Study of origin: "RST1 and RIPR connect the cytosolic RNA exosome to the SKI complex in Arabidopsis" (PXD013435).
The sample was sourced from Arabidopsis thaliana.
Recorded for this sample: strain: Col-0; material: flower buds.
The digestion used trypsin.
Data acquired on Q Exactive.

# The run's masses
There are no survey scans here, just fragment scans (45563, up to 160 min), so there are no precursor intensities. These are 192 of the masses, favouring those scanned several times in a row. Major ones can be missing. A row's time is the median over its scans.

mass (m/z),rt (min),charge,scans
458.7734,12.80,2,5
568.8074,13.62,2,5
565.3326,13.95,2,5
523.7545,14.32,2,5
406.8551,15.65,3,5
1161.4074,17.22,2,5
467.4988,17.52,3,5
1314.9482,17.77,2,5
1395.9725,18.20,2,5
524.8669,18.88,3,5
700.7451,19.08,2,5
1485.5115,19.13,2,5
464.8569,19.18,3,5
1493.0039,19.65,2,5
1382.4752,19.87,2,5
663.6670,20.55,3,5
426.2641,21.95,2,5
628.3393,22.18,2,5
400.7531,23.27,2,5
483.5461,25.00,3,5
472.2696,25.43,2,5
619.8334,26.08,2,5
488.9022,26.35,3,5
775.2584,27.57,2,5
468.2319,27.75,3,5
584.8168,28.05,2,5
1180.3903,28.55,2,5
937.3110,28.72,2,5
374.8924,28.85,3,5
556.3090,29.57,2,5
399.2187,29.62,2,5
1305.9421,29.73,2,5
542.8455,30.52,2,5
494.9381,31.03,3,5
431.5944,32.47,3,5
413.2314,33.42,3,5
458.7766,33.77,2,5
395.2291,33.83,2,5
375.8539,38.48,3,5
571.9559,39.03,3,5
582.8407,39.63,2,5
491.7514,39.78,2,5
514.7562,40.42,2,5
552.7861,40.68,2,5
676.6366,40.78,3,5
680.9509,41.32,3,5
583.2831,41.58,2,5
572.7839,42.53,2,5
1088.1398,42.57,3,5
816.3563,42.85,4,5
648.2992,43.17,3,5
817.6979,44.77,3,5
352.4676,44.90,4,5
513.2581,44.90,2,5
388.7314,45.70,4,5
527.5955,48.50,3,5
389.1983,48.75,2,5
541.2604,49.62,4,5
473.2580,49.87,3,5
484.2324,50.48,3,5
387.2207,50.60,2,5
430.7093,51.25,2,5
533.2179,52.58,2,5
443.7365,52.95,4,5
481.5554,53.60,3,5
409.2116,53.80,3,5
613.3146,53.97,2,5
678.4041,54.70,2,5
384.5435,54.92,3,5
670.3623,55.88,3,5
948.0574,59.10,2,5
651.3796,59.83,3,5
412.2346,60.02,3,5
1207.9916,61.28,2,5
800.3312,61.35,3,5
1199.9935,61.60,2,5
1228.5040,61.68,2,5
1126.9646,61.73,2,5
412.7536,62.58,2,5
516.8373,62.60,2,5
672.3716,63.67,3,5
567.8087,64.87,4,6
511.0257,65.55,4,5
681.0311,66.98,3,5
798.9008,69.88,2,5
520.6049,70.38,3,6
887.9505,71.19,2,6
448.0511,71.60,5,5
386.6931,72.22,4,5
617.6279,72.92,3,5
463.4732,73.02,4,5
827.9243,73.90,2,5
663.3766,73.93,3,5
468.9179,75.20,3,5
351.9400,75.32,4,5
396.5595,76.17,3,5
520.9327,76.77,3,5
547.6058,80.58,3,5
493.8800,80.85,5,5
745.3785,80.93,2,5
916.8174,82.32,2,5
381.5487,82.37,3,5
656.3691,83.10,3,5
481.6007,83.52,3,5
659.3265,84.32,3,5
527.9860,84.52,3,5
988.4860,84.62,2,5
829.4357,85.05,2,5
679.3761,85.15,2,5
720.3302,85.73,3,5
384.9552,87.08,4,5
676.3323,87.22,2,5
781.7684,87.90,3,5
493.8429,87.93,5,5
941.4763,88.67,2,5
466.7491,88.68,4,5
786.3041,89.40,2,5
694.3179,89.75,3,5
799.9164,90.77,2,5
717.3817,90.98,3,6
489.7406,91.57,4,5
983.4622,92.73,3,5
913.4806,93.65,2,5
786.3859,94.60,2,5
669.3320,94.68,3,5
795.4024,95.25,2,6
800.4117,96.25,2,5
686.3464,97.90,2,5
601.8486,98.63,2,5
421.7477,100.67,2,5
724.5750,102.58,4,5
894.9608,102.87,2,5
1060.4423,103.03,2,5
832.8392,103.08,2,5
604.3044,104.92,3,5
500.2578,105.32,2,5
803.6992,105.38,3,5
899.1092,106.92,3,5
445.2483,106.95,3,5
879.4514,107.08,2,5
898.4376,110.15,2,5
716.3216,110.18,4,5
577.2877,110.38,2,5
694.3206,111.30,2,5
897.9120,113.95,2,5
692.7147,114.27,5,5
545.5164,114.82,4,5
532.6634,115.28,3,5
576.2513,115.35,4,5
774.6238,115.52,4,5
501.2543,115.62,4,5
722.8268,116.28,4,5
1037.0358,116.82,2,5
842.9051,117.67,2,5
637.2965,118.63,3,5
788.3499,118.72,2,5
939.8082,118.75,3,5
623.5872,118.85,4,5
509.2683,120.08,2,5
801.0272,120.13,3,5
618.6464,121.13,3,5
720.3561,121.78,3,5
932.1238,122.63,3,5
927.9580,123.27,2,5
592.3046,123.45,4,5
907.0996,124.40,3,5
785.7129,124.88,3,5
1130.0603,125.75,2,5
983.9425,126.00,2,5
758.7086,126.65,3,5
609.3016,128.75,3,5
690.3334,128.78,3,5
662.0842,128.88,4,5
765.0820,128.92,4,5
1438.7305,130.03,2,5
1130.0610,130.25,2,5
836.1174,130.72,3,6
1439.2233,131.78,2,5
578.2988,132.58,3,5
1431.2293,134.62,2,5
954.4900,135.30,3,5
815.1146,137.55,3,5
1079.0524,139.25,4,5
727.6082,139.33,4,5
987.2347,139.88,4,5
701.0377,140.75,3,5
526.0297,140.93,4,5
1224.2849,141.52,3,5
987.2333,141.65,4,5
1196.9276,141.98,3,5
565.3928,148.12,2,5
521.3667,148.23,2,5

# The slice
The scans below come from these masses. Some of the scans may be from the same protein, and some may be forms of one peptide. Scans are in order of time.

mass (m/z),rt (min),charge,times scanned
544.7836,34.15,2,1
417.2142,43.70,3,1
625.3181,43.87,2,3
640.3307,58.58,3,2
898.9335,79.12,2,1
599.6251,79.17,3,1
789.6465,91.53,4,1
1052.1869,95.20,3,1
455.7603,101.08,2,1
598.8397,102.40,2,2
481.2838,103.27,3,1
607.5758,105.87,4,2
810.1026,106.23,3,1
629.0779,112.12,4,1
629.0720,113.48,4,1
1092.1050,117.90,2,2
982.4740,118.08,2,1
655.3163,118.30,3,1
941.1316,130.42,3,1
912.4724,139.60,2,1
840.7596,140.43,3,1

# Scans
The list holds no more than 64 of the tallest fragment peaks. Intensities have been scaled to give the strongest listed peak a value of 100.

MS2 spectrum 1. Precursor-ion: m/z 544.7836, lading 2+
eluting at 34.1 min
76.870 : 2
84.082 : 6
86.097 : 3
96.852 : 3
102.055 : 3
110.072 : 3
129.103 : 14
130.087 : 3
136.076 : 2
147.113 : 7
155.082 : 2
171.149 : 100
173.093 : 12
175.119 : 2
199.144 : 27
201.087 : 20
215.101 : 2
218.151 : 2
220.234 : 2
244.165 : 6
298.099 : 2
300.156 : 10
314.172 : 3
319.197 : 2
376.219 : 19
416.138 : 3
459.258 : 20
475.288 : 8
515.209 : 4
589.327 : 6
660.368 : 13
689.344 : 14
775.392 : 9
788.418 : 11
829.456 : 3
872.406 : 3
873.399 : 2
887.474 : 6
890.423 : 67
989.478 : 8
Peak assignments: 147.113 [y1], 218.151 [y2], 319.197 [y3], 376.219 [y4], 475.288 [y5], 589.327 [y6], 660.368 [y7], 775.392 [y8], 890.423 [y9], 989.478 [y10], 199.144 [b2], 314.172 [b3], 129.103 [y1-H2O], 130.087 [y1-NH3], 872.406 [y9-H2O], 873.399 [y9-NH3], 171.149 [a2], 155.082 [int. TA-H2O], 173.093 [int. TA], 215.101 [int. VD], 416.138 [int. DDAN], 84.082 [imm K-NH3]
Call: VVDDANVGTAK (prob. 99%)
Protein: Arogenate dehydratase/prephenate dehydratase 6, chloroplastic (ADT6, Q9SGD6)

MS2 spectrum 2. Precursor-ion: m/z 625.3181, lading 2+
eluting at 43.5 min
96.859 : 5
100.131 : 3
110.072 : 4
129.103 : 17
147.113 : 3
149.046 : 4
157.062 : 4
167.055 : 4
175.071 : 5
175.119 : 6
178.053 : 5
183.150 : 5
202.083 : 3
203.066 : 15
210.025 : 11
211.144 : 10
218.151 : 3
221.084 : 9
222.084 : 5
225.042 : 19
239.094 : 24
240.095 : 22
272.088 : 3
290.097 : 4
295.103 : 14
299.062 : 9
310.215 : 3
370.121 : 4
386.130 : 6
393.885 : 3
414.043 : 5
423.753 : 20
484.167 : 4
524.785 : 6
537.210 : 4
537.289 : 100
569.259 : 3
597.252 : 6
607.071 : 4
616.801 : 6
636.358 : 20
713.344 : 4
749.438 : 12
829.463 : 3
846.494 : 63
Peak assignments: 175.119 [y1], 537.289 [y4], 636.358 [y5], 749.438 [y6], 846.494 [y7], 423.753 [y7++], 203.066 [b2], 290.097 [b3], 713.344 [b7], 829.463 [y7-NH3], 272.088 [b3-H2O], 386.130 [b4-H2O], 484.167 [b5-NH3], 597.252 [b6-NH3], 175.071 [a2], 616.801 [precursor-NH3++], 183.150 [int. PL-CO], 202.083 [int. SN], 211.144 [int. PL], 110.072 [imm H]
Call: SDSNPLVPQHR (prob. 99%)
Protein: Arogenate dehydratase/prephenate dehydratase 6, chloroplastic (ADT6, Q9SGD6)

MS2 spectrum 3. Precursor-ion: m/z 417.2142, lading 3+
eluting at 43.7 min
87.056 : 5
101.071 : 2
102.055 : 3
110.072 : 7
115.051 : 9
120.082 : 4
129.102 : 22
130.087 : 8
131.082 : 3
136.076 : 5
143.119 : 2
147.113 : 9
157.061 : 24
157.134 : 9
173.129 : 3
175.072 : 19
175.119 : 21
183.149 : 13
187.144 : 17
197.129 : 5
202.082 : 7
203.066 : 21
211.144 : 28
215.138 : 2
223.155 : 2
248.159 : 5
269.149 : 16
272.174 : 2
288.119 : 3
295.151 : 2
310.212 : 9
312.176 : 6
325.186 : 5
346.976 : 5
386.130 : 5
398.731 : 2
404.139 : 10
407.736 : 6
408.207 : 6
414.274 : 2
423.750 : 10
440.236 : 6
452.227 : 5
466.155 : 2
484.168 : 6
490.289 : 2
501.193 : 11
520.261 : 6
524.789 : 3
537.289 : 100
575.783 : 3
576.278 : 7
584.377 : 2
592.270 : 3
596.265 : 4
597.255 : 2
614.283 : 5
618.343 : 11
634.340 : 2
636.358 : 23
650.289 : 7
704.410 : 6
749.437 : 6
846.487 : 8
The same neutral mass as scan 2, in a different charge state and at about the same time. The peaks in common include that scan's b2, y1, y4, y5, y6, y7 and y7++.
Peak assignments: 175.119 [y1], 312.176 [y2], 440.236 [y3], 537.289 [y4], 269.149 [y4++], 636.358 [y5], 749.437 [y6], 846.487 [y7], 423.750 [y7++], 203.066 [b2], 404.139 [b4], 501.193 [b5], 614.283 [b6], 295.151 [y2-NH3], 520.261 [y4-NH3], 386.130 [b4-H2O], 484.168 [b5-NH3], 596.265 [b6-H2O], 597.255 [b6-NH3], 175.072 [a2], 183.149 [int. PL-CO], 197.129 [int. VP], 202.082 [int. SN], 211.144 [int. PL], 310.212 [int. PLV], 325.186 [int. NPL], 87.056 [imm N], 101.071 [imm Q], 110.072 [imm H]
Call: SDSNPLVPQHR (prob. 99%)
Protein: Arogenate dehydratase/prephenate dehydratase 6, chloroplastic (ADT6, Q9SGD6)

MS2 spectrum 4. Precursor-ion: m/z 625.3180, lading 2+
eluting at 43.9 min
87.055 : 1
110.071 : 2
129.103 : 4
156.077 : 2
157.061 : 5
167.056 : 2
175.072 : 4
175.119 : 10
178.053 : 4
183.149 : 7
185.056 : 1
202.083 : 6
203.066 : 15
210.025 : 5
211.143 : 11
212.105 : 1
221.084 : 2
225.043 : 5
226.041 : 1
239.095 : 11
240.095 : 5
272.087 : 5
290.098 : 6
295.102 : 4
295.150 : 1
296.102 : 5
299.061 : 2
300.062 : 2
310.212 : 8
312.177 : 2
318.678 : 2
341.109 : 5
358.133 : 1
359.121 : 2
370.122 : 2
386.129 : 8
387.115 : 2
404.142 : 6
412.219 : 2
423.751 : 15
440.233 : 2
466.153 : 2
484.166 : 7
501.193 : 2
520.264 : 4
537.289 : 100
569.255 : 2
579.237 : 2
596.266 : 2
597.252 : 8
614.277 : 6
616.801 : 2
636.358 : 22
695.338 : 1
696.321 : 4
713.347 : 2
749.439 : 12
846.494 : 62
The same precursor as scan 2 and at about the same time. The peaks in common include scan 2's b3, b7, y1, y4, y5, y6, y7 and y7++.
Peak assignments: 175.119 [y1], 312.177 [y2], 440.233 [y3], 537.289 [y4], 636.358 [y5], 318.678 [y5++], 749.439 [y6], 846.494 [y7], 423.751 [y7++], 203.066 [b2], 290.098 [b3], 404.142 [b4], 501.193 [b5], 614.277 [b6], 713.347 [b7], 295.150 [y2-NH3], 520.264 [y4-NH3], 185.056 [b2-H2O], 272.087 [b3-H2O], 386.129 [b4-H2O], 387.115 [b4-NH3], 484.166 [b5-NH3], 596.266 [b6-H2O], 597.252 [b6-NH3], 695.338 [b7-H2O], 696.321 [b7-NH3], 175.072 [a2], 616.801 [precursor-NH3++], 183.149 [int. PL-CO], 202.083 [int. SN], 211.143 [int. PL], 310.212 [int. PLV], 412.219 [int. SNPL], 87.055 [imm N], 110.071 [imm H]
Call: SDSNPLVPQHR (prob. 99%)
Protein: Arogenate dehydratase/prephenate dehydratase 6, chloroplastic (ADT6, Q9SGD6)

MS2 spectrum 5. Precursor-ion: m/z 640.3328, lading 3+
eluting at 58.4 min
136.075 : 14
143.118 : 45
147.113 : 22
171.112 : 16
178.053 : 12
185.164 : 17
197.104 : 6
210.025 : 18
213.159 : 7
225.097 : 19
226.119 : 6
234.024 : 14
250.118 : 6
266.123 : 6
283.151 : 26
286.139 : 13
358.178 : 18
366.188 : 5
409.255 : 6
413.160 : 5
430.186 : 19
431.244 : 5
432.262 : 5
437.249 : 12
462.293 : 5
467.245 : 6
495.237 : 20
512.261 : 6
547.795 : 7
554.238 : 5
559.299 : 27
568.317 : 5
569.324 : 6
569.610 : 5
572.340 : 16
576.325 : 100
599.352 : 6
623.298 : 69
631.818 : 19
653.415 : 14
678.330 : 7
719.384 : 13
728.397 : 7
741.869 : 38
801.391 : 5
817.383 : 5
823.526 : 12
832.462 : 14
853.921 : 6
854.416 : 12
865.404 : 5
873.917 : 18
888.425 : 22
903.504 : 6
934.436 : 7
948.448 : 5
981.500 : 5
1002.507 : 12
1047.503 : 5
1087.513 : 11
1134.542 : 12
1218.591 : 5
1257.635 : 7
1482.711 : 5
Peak assignments: 147.113 [y1], 462.293 [y4], 599.352 [y5], 728.397 [y6], 888.425 [y7], 1087.513 [y9], 1257.635 [y11], 1482.711 [y13], 741.869 [y13++], 853.921 [y15++], 569.610 [y15+++], 213.159 [b2], 437.249 [b4], 719.384 [b7], 832.462 [b8], 903.504 [b9], 801.391 [y14-H2O++], 185.164 [a2], 409.255 [a4], 854.416 [y15++ isotope]
Call: VISHPQGLAQC[Carbamidomethyl]EHTLTK (prob. 99%)
Protein: Arogenate dehydratase/prephenate dehydratase 6, chloroplastic (ADT6, Q9SGD6) (or a close relative)

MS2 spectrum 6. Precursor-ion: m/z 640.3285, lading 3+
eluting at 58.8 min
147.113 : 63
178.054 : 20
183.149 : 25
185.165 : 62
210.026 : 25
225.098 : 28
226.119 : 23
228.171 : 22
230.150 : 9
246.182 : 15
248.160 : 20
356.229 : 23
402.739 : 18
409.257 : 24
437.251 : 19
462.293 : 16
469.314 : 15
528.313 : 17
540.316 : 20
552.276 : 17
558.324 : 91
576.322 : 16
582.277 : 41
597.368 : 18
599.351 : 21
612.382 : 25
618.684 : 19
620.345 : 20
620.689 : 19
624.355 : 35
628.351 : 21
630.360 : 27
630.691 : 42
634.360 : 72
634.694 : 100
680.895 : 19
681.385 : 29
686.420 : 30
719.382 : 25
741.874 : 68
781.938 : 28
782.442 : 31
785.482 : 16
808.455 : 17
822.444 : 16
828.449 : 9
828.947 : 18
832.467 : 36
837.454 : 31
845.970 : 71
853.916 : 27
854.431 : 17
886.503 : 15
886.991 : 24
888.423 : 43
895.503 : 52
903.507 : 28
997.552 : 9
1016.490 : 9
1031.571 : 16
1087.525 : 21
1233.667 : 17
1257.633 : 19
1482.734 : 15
The same precursor as scan 5 and at about the same time. The peaks in common include scan 5's y4, y5, y7, y9, y11, y13, y13++ and y15++.
Peak assignments: 147.113 [y1], 248.160 [y2], 462.293 [y4], 599.351 [y5], 888.423 [y7], 1016.490 [y8], 1087.525 [y9], 1257.633 [y11], 1482.734 [y13], 741.874 [y13++], 853.916 [y15++], 437.251 [b4], 719.382 [b7], 832.467 [b8], 903.507 [b9], 1031.571 [b10], 230.150 [y2-H2O], 185.165 [a2], 409.257 [a4]
Call: VISHPQGLAQC[Carbamidomethyl]EHTLTK (prob. 90%)
Protein: Arogenate dehydratase/prephenate dehydratase 6, chloroplastic (ADT6, Q9SGD6) (or a close relative)

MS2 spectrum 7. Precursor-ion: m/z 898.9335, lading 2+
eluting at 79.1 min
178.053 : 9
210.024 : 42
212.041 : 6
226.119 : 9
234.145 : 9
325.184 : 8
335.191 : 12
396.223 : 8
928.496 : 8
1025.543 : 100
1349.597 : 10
Peak assignments: 234.145 [y2], 335.191 [y3], 1349.597 [b12]
Call: SGRSEWQSSC[Carbamidomethyl]AILTSK (prob. 60%)
Protein: Arogenate dehydratase/prephenate dehydratase 6, chloroplastic (ADT6, Q9SGD6), if the peptide is right

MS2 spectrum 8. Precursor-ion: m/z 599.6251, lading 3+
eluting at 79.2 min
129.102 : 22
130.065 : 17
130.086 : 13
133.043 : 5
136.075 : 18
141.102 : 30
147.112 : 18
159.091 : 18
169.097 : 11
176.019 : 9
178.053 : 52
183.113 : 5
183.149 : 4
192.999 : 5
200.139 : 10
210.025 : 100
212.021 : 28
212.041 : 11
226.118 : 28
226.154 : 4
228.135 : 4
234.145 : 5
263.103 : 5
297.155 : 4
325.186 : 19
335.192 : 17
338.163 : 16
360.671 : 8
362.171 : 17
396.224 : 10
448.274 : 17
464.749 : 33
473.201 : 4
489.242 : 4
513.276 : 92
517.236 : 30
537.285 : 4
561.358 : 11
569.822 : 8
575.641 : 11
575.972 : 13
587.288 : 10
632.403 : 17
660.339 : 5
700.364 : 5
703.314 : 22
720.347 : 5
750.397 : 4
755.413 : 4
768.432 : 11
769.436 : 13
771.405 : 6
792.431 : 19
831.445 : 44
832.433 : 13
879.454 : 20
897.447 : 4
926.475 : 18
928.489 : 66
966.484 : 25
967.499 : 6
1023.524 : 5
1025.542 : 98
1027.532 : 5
Peak assignments: 147.112 [y1], 234.145 [y2], 335.192 [y3], 448.274 [y4], 561.358 [y5], 632.403 [y6], 792.431 [y7], 879.454 [y8], 966.484 [y9], 517.236 [b5], 703.314 [b6], 129.102 [y1-H2O], 130.086 [y1-NH3], 489.242 [a5], 133.043 [imm C(cam)], 159.091 [imm W]
Call: SGRSEWQSSC[Carbamidomethyl]AILTSK (prob. 99%)
Protein: Arogenate dehydratase/prephenate dehydratase 6, chloroplastic (ADT6, Q9SGD6)
Probable co-eluting peptide: APQVYTIPPPKEQMAK, charge 3, m/z 599.99; its peaks: 169.097 [b2], 297.155 [b3], 396.224 [b4], 928.489 [y8], 1025.542 [y9]

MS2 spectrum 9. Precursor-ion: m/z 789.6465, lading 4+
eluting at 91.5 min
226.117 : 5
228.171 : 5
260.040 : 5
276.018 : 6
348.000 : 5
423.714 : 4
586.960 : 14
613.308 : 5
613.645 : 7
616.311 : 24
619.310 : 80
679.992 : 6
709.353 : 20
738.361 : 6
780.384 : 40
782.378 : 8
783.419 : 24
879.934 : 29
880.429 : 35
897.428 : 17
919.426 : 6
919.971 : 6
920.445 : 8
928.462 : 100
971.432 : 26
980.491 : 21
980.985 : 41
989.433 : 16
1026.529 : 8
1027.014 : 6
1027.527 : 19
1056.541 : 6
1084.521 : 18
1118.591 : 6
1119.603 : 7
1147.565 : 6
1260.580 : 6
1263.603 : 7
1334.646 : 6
Peak assignments: 897.428 [y9], 1147.565 [y11], 738.361 [y15++], 879.934 [y18++], 586.960 [y18+++], 928.462 [y19++], 619.310 [y19+++], 1026.529 [y21++], 989.433 [b9], 971.432 [b9-H2O], 1084.521 [b10-H2O], 880.429 [y18++ isotope]
Call: VISQEESESLPVPPVSGGVDHLNGHNSAAAR at M+2 (prob. 60%)
Protein: Arogenate dehydratase/prephenate dehydratase 6, chloroplastic (ADT6, Q9SGD6), if the peptide is right

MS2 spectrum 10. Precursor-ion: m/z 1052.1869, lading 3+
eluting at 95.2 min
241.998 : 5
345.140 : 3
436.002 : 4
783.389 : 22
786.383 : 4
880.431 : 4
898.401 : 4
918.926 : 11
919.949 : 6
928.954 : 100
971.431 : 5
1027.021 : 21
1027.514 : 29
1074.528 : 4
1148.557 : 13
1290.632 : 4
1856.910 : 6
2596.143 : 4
Peak assignments: 783.389 [y8], 1148.557 [y11], 880.431 [y18++], 1856.910 [y19], 928.954 [y19++], 1027.021 [y21++], 919.949 [y19-H2O++], 1290.632 [y26-H2O++], 971.431 [b9-H2O], 345.140 [int. SQE], 1027.514 [y21++ isotope]
Call: VISQEESESLPVPPVSGGVDHLN[Deamidated]GHNSAAAR (prob. 60%)
Protein: Arogenate dehydratase/prephenate dehydratase 6, chloroplastic (ADT6, Q9SGD6), if the peptide is right

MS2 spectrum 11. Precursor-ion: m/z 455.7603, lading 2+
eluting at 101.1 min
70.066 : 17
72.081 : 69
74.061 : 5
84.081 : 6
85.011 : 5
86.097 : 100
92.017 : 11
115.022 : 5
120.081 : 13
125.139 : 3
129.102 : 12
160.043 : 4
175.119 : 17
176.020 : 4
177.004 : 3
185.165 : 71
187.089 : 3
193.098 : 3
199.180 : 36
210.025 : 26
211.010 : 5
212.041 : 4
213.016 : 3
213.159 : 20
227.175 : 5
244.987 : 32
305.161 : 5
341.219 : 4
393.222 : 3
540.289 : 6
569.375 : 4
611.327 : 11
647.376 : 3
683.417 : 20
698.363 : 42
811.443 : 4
Peak assignments: 175.119 [y1], 393.222 [y3], 540.289 [y4], 611.327 [y5], 698.363 [y6], 811.443 [y7], 213.159 [b2], 305.161 [y2-NH3], 185.165 [a2], 72.081 [imm V], 86.097 [imm L/I], 120.081 [imm F]
Call: VLSAFAFR (prob. 99%)
Protein: Arogenate dehydratase/prephenate dehydratase 6, chloroplastic (ADT6, Q9SGD6) (or a close relative)

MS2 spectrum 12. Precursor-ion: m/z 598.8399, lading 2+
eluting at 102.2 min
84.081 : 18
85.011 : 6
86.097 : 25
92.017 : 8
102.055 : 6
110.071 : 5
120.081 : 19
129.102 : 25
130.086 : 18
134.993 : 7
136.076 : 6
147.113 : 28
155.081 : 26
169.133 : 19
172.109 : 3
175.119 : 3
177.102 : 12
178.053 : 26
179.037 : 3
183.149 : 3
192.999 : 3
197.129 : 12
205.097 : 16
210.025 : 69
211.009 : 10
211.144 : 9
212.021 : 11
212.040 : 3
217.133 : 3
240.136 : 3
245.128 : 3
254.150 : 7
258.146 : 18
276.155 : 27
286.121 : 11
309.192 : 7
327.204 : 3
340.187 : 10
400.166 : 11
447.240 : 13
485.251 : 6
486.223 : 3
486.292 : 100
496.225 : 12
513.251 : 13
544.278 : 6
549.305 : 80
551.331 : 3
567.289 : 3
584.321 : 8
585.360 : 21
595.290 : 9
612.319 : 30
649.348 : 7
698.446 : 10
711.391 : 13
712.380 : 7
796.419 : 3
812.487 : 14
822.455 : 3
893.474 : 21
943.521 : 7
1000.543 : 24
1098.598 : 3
Peak assignments: 147.113 [y1], 276.155 [y2], 486.292 [y4], 585.360 [y5], 698.446 [y6], 812.487 [y7], 943.521 [y8], 1000.543 [y9], 549.305 [y10++], 197.129 [b2], 254.150 [b3], 612.319 [b6], 711.391 [b7], 129.102 [y1-H2O], 130.086 [y1-NH3], 258.146 [y2-H2O], 595.290 [b6-NH3], 169.133 [a2], 584.321 [a6], 155.081 [int. PG], 183.149 [int. PI-CO], 211.144 [int. PI], 286.121 [int. PGM], 327.204 [int. NLV], 340.187 [int. PIE], 400.166 [int. PGMN], 513.251 [int. PGMNL], 84.081 [imm K-NH3], 86.097 [imm L/I], 102.055 [imm E]
Call: VPGMNLVPIEK (prob. 99%)
Protein: Arogenate dehydratase/prephenate dehydratase 6, chloroplastic (ADT6, Q9SGD6)

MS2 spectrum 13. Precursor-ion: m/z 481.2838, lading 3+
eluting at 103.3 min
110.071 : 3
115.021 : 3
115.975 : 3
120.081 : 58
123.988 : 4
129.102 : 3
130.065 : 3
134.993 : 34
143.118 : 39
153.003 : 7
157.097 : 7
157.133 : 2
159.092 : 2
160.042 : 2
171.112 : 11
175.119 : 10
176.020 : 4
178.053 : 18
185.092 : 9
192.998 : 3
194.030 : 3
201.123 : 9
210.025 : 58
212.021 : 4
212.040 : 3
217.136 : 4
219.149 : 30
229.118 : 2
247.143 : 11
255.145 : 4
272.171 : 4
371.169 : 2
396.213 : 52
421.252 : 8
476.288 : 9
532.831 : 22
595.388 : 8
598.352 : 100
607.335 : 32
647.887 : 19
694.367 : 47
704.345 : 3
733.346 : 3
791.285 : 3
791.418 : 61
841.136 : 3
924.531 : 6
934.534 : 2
Peak assignments: 175.119 [y1], 272.171 [y2], 595.388 [y5], 476.288 [y8++], 532.831 [y9++], 598.352 [y10++], 647.887 [y11++], 247.143 [b2], 255.145 [y2-NH3], 934.534 [y8-NH3], 219.149 [a2], 120.081 [imm F]
Call: FVMLAREPIIPR (prob. 99%)
Protein: Arogenate dehydratase/prephenate dehydratase 6, chloroplastic (ADT6, Q9SGD6) (or a close relative)

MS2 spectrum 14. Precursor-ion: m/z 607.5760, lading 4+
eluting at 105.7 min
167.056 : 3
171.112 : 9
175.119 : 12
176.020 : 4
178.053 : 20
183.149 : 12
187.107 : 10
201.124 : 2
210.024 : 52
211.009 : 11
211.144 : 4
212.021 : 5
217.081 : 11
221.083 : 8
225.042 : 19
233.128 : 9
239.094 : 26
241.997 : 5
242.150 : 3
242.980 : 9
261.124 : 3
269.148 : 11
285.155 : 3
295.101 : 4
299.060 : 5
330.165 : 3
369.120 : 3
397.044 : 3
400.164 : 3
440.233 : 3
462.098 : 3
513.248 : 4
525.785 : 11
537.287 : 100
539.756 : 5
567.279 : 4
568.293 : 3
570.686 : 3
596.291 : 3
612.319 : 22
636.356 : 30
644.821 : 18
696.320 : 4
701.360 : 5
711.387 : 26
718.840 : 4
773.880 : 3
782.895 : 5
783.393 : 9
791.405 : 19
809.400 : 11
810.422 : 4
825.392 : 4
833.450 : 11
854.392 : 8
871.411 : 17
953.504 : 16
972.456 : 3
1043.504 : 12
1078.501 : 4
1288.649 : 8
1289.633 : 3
Relative to scan 2, the neutral mass is about 1177.65 Da heavier. Shared peaks include that scan's y1, y4 and y5.
Peak assignments: 175.119 [y1], 440.233 [y3], 537.287 [y4], 269.148 [y4++], 636.356 [y5], 810.422 [y14++], 612.319 [b6], 711.387 [b7], 791.405 [b15++], 782.895 [b15-NH3++], 400.164 [int. PGMN], 513.248 [int. PGMNL], 783.393 [b15-NH3++ isotope]
Call: VPGMNLVPIEKSDSNPLVPQHR (prob. 90%)
Protein: Arogenate dehydratase/prephenate dehydratase 6, chloroplastic (ADT6, Q9SGD6)

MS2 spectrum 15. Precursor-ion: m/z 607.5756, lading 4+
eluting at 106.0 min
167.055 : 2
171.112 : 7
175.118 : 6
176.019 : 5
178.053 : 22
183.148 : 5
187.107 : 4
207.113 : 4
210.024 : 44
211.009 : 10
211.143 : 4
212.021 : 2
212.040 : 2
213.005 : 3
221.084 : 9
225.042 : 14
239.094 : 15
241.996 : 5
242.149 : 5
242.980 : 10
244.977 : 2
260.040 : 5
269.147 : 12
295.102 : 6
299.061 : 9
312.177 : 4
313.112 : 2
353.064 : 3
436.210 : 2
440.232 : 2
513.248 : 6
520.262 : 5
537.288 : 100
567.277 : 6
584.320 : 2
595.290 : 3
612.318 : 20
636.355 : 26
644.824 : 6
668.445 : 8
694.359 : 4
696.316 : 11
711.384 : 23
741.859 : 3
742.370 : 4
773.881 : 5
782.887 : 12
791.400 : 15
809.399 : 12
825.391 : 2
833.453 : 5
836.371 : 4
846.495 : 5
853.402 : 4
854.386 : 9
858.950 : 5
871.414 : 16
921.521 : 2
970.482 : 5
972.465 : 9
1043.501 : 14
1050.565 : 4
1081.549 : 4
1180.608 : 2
The same precursor as scan 14 and at about the same time. Recurring here: that scan's b6, b7, b15++, y1, y3, y4, y4++ and y5.
Peak assignments: 175.118 [y1], 312.177 [y2], 440.232 [y3], 537.288 [y4], 269.147 [y4++], 636.355 [y5], 846.495 [y7], 858.950 [y15++], 612.318 [b6], 711.384 [b7], 921.521 [b9], 1050.565 [b10], 791.400 [b15++], 520.262 [y4-NH3], 595.290 [b6-NH3], 694.359 [b7-NH3], 782.887 [b15-NH3++], 584.320 [a6], 183.148 [int. PI-CO], 211.143 [int. PI], 513.248 [int. PGMNL]
Call: VPGMNLVPIEKSDSNPLVPQHR (prob. 90%)
Protein: Arogenate dehydratase/prephenate dehydratase 6, chloroplastic (ADT6, Q9SGD6)

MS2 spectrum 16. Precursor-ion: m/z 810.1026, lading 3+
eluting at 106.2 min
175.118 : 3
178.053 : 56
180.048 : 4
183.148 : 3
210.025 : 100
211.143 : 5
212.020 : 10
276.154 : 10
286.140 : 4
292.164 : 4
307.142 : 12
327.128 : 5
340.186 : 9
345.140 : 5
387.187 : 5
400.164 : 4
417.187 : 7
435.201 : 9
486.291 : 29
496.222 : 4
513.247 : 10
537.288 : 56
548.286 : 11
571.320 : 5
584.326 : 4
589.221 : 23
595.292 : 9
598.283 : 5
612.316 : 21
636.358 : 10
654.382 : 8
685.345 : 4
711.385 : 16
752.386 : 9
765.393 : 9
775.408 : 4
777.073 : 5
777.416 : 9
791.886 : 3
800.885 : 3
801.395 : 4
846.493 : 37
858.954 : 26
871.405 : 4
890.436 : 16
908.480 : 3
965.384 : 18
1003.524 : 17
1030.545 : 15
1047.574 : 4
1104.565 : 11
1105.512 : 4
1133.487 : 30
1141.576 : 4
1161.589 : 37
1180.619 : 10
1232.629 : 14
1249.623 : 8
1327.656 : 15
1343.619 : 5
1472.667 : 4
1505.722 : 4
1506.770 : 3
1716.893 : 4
Peak assignments: 175.118 [y1], 537.288 [y4], 636.358 [y5], 846.493 [y7], 1047.574 [y9], 1249.623 [y11], 1506.770 [y13], 1716.893 [y15], 858.954 [y15++], 908.480 [y16++], 612.316 [b6], 711.385 [b7], 1030.545 [y9-NH3], 595.292 [b6-NH3], 340.186 [int. PIE], 400.164 [int. PGMN], 513.247 [int. PGMNL]
Call: VPGMNLVPIEKSDSNPLVPQHR at M+1 (prob. 90%)
Protein: Arogenate dehydratase/prephenate dehydratase 6, chloroplastic (ADT6, Q9SGD6)

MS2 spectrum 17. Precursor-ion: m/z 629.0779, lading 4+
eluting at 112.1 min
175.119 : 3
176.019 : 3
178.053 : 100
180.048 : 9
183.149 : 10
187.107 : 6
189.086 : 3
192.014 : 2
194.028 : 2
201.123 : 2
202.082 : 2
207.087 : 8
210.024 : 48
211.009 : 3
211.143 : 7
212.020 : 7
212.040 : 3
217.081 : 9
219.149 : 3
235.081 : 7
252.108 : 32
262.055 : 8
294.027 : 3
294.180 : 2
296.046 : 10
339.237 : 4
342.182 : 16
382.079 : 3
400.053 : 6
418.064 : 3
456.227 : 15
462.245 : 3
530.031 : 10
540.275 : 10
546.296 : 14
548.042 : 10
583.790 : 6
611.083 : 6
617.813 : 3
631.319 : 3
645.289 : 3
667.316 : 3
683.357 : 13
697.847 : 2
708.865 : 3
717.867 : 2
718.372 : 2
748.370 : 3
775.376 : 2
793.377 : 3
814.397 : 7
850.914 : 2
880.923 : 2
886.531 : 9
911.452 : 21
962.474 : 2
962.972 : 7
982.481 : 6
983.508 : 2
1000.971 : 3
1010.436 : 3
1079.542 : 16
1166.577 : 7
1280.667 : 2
Peak assignments: 175.119 [y1], 546.296 [y5], 683.357 [y6], 342.182 [y6++], 814.397 [y7], 911.452 [y8], 456.227 [y8++], 982.481 [y9], 1079.542 [y10], 540.275 [y10++], 1166.577 [y11], 583.790 [y11++], 697.847 [y13++], 748.370 [y14++], 962.474 [y18++], 252.108 [b2], 462.245 [b4], 617.813 [b11++], 717.867 [b13++], 631.319 [y12-H2O++], 235.081 [b2-NH3], 708.865 [b13-H2O++], 339.237 [int. PLK], 645.289 [int. PLSMTD], 718.372 [b13++ isotope]
Call: HNPLKPLSMTDLSPAPMHGSNLR (prob. 90%)
Protein: Arogenate dehydratase/prephenate dehydratase 6, chloroplastic (ADT6, Q9SGD6)

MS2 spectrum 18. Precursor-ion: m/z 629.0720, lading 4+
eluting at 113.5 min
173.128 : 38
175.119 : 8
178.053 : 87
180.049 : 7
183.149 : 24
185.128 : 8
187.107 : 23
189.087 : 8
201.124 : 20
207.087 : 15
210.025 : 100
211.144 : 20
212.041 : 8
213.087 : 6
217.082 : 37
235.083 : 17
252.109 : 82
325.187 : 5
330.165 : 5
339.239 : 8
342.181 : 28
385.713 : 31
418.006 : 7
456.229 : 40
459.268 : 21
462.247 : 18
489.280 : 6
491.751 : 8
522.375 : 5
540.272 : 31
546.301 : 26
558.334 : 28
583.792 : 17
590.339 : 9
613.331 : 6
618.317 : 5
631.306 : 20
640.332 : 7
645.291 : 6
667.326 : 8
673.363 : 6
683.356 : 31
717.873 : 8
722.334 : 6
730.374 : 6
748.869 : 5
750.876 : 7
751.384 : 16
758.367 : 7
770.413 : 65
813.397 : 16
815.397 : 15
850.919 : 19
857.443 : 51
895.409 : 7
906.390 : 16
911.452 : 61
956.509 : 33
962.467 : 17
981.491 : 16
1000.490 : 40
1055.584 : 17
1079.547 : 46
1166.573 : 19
The same precursor as scan 17. Shared peaks include that scan's y6++, y8, y8++, y10, y10++, y11, y11++ and y18++.
Peak assignments: 175.119 [y1], 489.280 [y4], 546.301 [y5], 683.356 [y6], 342.181 [y6++], 911.452 [y8], 456.229 [y8++], 491.751 [y9++], 1079.547 [y10], 540.272 [y10++], 1166.573 [y11], 583.792 [y11++], 640.332 [y12++], 962.467 [y18++], 252.109 [b2], 462.247 [b4], 590.339 [b5], 717.873 [b13++], 235.083 [b2-NH3], 325.187 [int. NPL], 330.165 [int. TDL], 339.239 [int. PLK], 645.291 [int. PLSMTD]
Call: HNPLKPLSMTDLSPAPMHGSNLR (prob. 99%)
Protein: Arogenate dehydratase/prephenate dehydratase 6, chloroplastic (ADT6, Q9SGD6)

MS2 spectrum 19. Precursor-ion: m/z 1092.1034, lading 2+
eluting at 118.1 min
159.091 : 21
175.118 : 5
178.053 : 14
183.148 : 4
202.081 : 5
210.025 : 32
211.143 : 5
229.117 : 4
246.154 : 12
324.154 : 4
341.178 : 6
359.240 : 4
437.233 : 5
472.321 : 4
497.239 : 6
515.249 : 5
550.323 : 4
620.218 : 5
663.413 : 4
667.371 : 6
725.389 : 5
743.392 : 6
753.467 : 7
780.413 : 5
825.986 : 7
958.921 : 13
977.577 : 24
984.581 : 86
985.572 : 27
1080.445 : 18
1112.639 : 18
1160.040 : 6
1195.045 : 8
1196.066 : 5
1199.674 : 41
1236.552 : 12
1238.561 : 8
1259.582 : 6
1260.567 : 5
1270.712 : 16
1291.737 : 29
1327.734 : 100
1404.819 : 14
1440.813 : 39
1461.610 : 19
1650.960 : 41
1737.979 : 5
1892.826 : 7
Peak assignments: 175.118 [y1], 246.154 [y2], 359.240 [y3], 472.321 [y4], 984.581 [y10], 1112.639 [y11], 1199.674 [y12], 1270.712 [y13], 1327.734 [y14], 1440.813 [y15], 1650.960 [y17], 825.986 [y17++], 1737.979 [y18], 743.392 [b8], 341.178 [b4-H2O], 515.249 [b6-H2O], 725.389 [b8-H2O], 183.148 [int. PI-CO], 211.143 [int. PI]
Call: ALSSSSPILGASQPATATALIAR (prob. 99%)
Protein: Arogenate dehydratase/prephenate dehydratase 6, chloroplastic (ADT6, Q9SGD6)

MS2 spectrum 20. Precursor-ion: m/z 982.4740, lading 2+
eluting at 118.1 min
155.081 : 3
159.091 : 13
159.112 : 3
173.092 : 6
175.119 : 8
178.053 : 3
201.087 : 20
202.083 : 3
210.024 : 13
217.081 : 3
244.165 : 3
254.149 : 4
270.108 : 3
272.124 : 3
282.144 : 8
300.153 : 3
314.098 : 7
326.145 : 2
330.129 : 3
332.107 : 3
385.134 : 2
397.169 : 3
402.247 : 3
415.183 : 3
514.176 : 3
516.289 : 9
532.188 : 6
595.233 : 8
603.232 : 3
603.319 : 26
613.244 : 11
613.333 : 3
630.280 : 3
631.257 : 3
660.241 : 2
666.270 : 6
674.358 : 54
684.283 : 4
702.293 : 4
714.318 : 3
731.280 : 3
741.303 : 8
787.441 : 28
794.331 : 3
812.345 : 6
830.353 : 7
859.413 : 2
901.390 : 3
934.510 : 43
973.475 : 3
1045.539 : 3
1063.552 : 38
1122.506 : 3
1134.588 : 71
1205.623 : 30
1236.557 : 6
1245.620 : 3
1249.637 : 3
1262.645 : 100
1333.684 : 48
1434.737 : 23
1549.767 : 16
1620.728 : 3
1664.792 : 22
Peak assignments: 175.119 [y1], 402.247 [y3], 516.289 [y4], 603.319 [y5], 674.358 [y6], 787.441 [y7], 934.510 [y8], 1063.552 [y9], 1134.588 [y10], 1205.623 [y11], 1262.645 [y12], 1333.684 [y13], 1434.737 [y14], 1549.767 [y15], 1664.792 [y16], 201.087 [b2], 300.153 [b3], 415.183 [b4], 631.257 [b6], 702.293 [b7], 830.353 [b9], 901.390 [b10], 1045.539 [y9-H2O], 1245.620 [y12-NH3], 282.144 [b3-H2O], 397.169 [b4-H2O], 613.244 [b6-H2O], 684.283 [b7-H2O], 741.303 [b8-H2O], 812.345 [b9-H2O], 173.092 [a2], 202.083 [int. SN], 217.081 [int. DT], 272.124 [int. AAE], 314.098 [int. DDT-H2O], 330.129 [int. VDD], 332.107 [int. DDT]
Call: EAVDDTAGAAEFIASNNLR (prob. 99%)
Protein: Arogenate dehydratase/prephenate dehydratase 6, chloroplastic (ADT6, Q9SGD6)

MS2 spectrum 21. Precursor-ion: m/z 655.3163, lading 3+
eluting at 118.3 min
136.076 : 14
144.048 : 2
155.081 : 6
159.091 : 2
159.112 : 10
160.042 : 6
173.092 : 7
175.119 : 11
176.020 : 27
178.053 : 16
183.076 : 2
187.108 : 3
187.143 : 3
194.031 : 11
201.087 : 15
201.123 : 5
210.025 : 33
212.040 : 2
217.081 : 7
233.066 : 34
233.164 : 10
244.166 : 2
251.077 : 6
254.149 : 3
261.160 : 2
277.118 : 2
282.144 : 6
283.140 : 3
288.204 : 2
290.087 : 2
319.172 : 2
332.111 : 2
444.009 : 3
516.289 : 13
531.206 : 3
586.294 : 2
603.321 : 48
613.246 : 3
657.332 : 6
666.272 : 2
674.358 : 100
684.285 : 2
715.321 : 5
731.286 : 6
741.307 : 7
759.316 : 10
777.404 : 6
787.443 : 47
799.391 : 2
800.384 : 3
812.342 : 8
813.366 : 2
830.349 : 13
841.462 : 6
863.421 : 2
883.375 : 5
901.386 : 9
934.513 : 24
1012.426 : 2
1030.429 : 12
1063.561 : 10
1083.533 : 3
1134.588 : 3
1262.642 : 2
Same neutral mass as scan 20, in a different charge state and at about the same time. The peaks in common include that scan's y4, y5, y6, y7, y8, y9, y10 and y12.
Peak assignments: 175.119 [y1], 288.204 [y2], 516.289 [y4], 603.321 [y5], 674.358 [y6], 787.443 [y7], 934.513 [y8], 1063.561 [y9], 1134.588 [y10], 1262.642 [y12], 201.087 [b2], 759.316 [b8], 830.349 [b9], 901.386 [b10], 1030.429 [b11], 586.294 [y5-NH3], 657.332 [y6-NH3], 183.076 [b2-H2O], 282.144 [b3-H2O], 613.246 [b6-H2O], 684.285 [b7-H2O], 741.307 [b8-H2O], 812.342 [b9-H2O], 883.375 [b10-H2O], 1012.426 [b11-H2O], 173.092 [a2], 217.081 [int. DT], 233.164 [int. FI-CO], 261.160 [int. FI], 277.118 [int. EF], 332.111 [int. DDT]
Call: EAVDDTAGAAEFIASNNLR (prob. 99%)
Protein: Arogenate dehydratase/prephenate dehydratase 6, chloroplastic (ADT6, Q9SGD6)

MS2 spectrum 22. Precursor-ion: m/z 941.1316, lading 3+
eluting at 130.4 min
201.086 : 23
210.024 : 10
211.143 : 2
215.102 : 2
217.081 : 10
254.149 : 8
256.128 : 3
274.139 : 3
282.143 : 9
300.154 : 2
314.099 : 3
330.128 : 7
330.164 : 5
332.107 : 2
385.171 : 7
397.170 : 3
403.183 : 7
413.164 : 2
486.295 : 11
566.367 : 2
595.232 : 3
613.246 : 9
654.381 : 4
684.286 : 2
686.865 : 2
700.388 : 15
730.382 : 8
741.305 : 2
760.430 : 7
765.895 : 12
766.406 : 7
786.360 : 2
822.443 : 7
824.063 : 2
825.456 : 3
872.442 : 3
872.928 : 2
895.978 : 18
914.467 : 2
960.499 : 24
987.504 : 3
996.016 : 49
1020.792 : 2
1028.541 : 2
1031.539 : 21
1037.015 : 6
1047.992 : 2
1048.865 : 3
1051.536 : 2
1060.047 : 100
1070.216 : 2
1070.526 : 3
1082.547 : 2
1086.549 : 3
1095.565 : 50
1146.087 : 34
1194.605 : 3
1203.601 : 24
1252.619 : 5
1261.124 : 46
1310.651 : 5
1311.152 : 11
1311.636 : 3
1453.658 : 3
Peak assignments: 760.430 [y8], 686.865 [y13++], 730.382 [y14++], 765.895 [y15++], 822.443 [y16++], 895.978 [y17++], 960.499 [y18++], 996.016 [y19++], 1060.047 [y21++], 1095.565 [y22++], 1146.087 [y23++], 1203.601 [y24++], 1261.124 [y25++], 1310.651 [y26++], 201.086 [b2], 300.154 [b3], 987.504 [y19-NH3++], 1051.536 [y21-NH3++], 1086.549 [y22-H2O++], 1194.605 [y24-H2O++], 282.143 [b3-H2O], 397.170 [b4-H2O], 613.246 [b6-H2O], 684.286 [b7-H2O], 741.305 [b8-H2O], 215.102 [int. VD], 217.081 [int. DT], 314.099 [int. DDT-H2O], 330.128 [int. VDD], 332.107 [int. DDT], 1311.152 [y26++ isotope]
Call: EAVDDTAGAAEFIASNNLRDTAAIASAR at M+1 (prob. 99%)
Protein: Arogenate dehydratase/prephenate dehydratase 6, chloroplastic (ADT6, Q9SGD6)

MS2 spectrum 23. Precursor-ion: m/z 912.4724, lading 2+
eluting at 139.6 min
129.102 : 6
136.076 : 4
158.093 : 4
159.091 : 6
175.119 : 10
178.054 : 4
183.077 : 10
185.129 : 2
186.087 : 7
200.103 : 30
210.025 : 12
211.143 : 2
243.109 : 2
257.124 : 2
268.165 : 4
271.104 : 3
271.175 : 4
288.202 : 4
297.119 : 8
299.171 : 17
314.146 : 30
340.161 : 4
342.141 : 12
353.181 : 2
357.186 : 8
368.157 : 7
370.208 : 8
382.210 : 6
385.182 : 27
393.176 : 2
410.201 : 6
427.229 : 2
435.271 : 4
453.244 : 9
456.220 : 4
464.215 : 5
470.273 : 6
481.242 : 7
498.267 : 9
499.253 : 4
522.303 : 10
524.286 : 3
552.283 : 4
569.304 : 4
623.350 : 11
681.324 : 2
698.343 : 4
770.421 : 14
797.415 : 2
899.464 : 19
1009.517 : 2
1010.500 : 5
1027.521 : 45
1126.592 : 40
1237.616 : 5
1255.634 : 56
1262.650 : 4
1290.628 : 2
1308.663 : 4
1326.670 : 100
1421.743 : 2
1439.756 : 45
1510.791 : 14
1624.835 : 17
Peak assignments: 175.119 [y1], 288.202 [y2], 435.271 [y3], 522.303 [y4], 623.350 [y5], 770.421 [y6], 899.464 [y7], 1027.521 [y8], 1126.592 [y9], 1255.634 [y10], 1326.670 [y11], 1439.756 [y12], 1510.791 [y13], 1624.835 [y14], 200.103 [b2], 314.146 [b3], 385.182 [b4], 498.267 [b5], 569.304 [b6], 698.343 [b7], 797.415 [b8], 158.093 [y1-NH3], 271.175 [y2-NH3], 1009.517 [y8-H2O], 1010.500 [y8-NH3], 1237.616 [y10-H2O], 1308.663 [y11-H2O], 1421.743 [y12-H2O], 183.077 [b2-NH3], 297.119 [b3-NH3], 368.157 [b4-NH3], 481.242 [b5-NH3], 552.283 [b6-NH3], 681.324 [b7-NH3], 357.186 [a4], 470.273 [a5], 185.129 [int. AL], 186.087 [int. NA], 243.109 [int. QN], 299.171 [int. NAL], 370.208 [int. NALA], 427.229 [int. QNAL]
Call: AQNALAEVQEFTSFLR (prob. 99%)
Protein: Arogenate dehydratase/prephenate dehydratase 6, chloroplastic (ADT6, Q9SGD6)

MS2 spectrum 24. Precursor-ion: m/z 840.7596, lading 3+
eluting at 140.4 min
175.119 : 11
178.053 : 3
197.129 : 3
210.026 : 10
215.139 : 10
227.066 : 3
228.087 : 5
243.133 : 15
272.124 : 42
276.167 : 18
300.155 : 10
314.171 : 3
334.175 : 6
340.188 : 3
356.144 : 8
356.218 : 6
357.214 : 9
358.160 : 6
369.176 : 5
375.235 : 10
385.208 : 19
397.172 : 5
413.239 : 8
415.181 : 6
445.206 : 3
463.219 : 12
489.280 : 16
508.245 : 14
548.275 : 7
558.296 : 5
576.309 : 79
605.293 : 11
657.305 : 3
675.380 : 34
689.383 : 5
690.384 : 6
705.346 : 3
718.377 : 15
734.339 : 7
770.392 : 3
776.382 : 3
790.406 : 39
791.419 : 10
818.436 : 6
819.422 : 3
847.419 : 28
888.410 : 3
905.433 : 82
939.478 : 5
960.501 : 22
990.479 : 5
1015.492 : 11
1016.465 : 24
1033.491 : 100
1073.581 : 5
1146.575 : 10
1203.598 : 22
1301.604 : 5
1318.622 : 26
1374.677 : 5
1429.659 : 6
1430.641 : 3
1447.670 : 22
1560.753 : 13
Peak assignments: 175.119 [y1], 276.167 [y2], 375.235 [y3], 489.280 [y4], 576.309 [y5], 675.380 [y6], 790.406 [y7], 905.433 [y8], 1033.491 [y9], 1146.575 [y10], 1203.598 [y11], 1318.622 [y12], 1447.670 [y13], 1560.753 [y14], 272.124 [b3], 385.208 [b4], 548.275 [b5], 605.293 [b6], 718.377 [b7], 847.419 [b8], 960.501 [b9], 1073.581 [b10], 1374.677 [b13], 558.296 [y5-H2O], 888.410 [y8-NH3], 1016.465 [y9-NH3], 508.245 [y9-H2O++], 1301.604 [y12-NH3], 1429.659 [y13-H2O], 1430.641 [y13-NH3], 357.214 [a4], 690.384 [a7], 819.422 [a8], 215.139 [int. EI-CO], 243.133 [int. EI], 300.155 [int. GLE], 314.171 [int. AEI], 334.175 [int. IYG], 356.218 [int. LEI], 358.160 [int. LED], 413.239 [int. GLEI], 415.181 [int. LEDG], 463.219 [int. EIYG]
Call: AAEIYGLEILEDGIQDDVSNVTR (prob. 90%)
Protein: Arogenate dehydratase/prephenate dehydratase 6, chloroplastic (ADT6, Q9SGD6)

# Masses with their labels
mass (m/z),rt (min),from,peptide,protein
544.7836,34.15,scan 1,VVDDANVGTAK,ADT6
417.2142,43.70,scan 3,SDSNPLVPQHR,ADT6
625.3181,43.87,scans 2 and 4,SDSNPLVPQHR,ADT6
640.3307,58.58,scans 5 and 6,VISHPQGLAQC[Carbamidomethyl]EHTLTK,ADT6 (or a close relative)
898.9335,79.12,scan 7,SGRSEWQSSC[Carbamidomethyl]AILTSK (uncertain),"ADT6, if the peptide is right"
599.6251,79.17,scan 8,SGRSEWQSSC[Carbamidomethyl]AILTSK,ADT6
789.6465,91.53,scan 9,VISQEESESLPVPPVSGGVDHLNGHNSAAAR at M+2 (uncertain),"ADT6, if the peptide is right"
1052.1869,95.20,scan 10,VISQEESESLPVPPVSGGVDHLN[Deamidated]GHNSAAAR (uncertain),"ADT6, if the peptide is right"
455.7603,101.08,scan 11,VLSAFAFR,ADT6 (or a close relative)
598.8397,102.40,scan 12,VPGMNLVPIEK,ADT6
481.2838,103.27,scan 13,FVMLAREPIIPR,ADT6 (or a close relative)
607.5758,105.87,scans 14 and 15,VPGMNLVPIEKSDSNPLVPQHR,ADT6
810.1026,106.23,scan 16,VPGMNLVPIEKSDSNPLVPQHR at M+1,ADT6
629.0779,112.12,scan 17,HNPLKPLSMTDLSPAPMHGSNLR,ADT6
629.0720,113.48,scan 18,HNPLKPLSMTDLSPAPMHGSNLR,ADT6
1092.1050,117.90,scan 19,ALSSSSPILGASQPATATALIAR,ADT6
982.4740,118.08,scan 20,EAVDDTAGAAEFIASNNLR,ADT6
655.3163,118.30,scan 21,EAVDDTAGAAEFIASNNLR,ADT6
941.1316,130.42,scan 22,EAVDDTAGAAEFIASNNLRDTAAIASAR at M+1,ADT6
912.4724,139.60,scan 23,AQNALAEVQEFTSFLR,ADT6
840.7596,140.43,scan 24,AAEIYGLEILEDGIQDDVSNVTR,ADT6

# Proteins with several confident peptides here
- Scans 1, 2, 3, 4, 5, 6, 8, 11, 12, 13, 14, 15, 16, 17, 18, 19, 20, 21, 22, 23 and 24: 14 peptides of Arogenate dehydratase/prephenate dehydratase 6, chloroplastic (ADT6, Q9SGD6). These scans cover residues 3-41, 73-117, 214-230, 238-300, 323-330, 349-359 and 378-393 of its 413 residues. 3 of the peptides could also come from a close relative. Scans 7, 9 and 10 may belong here too.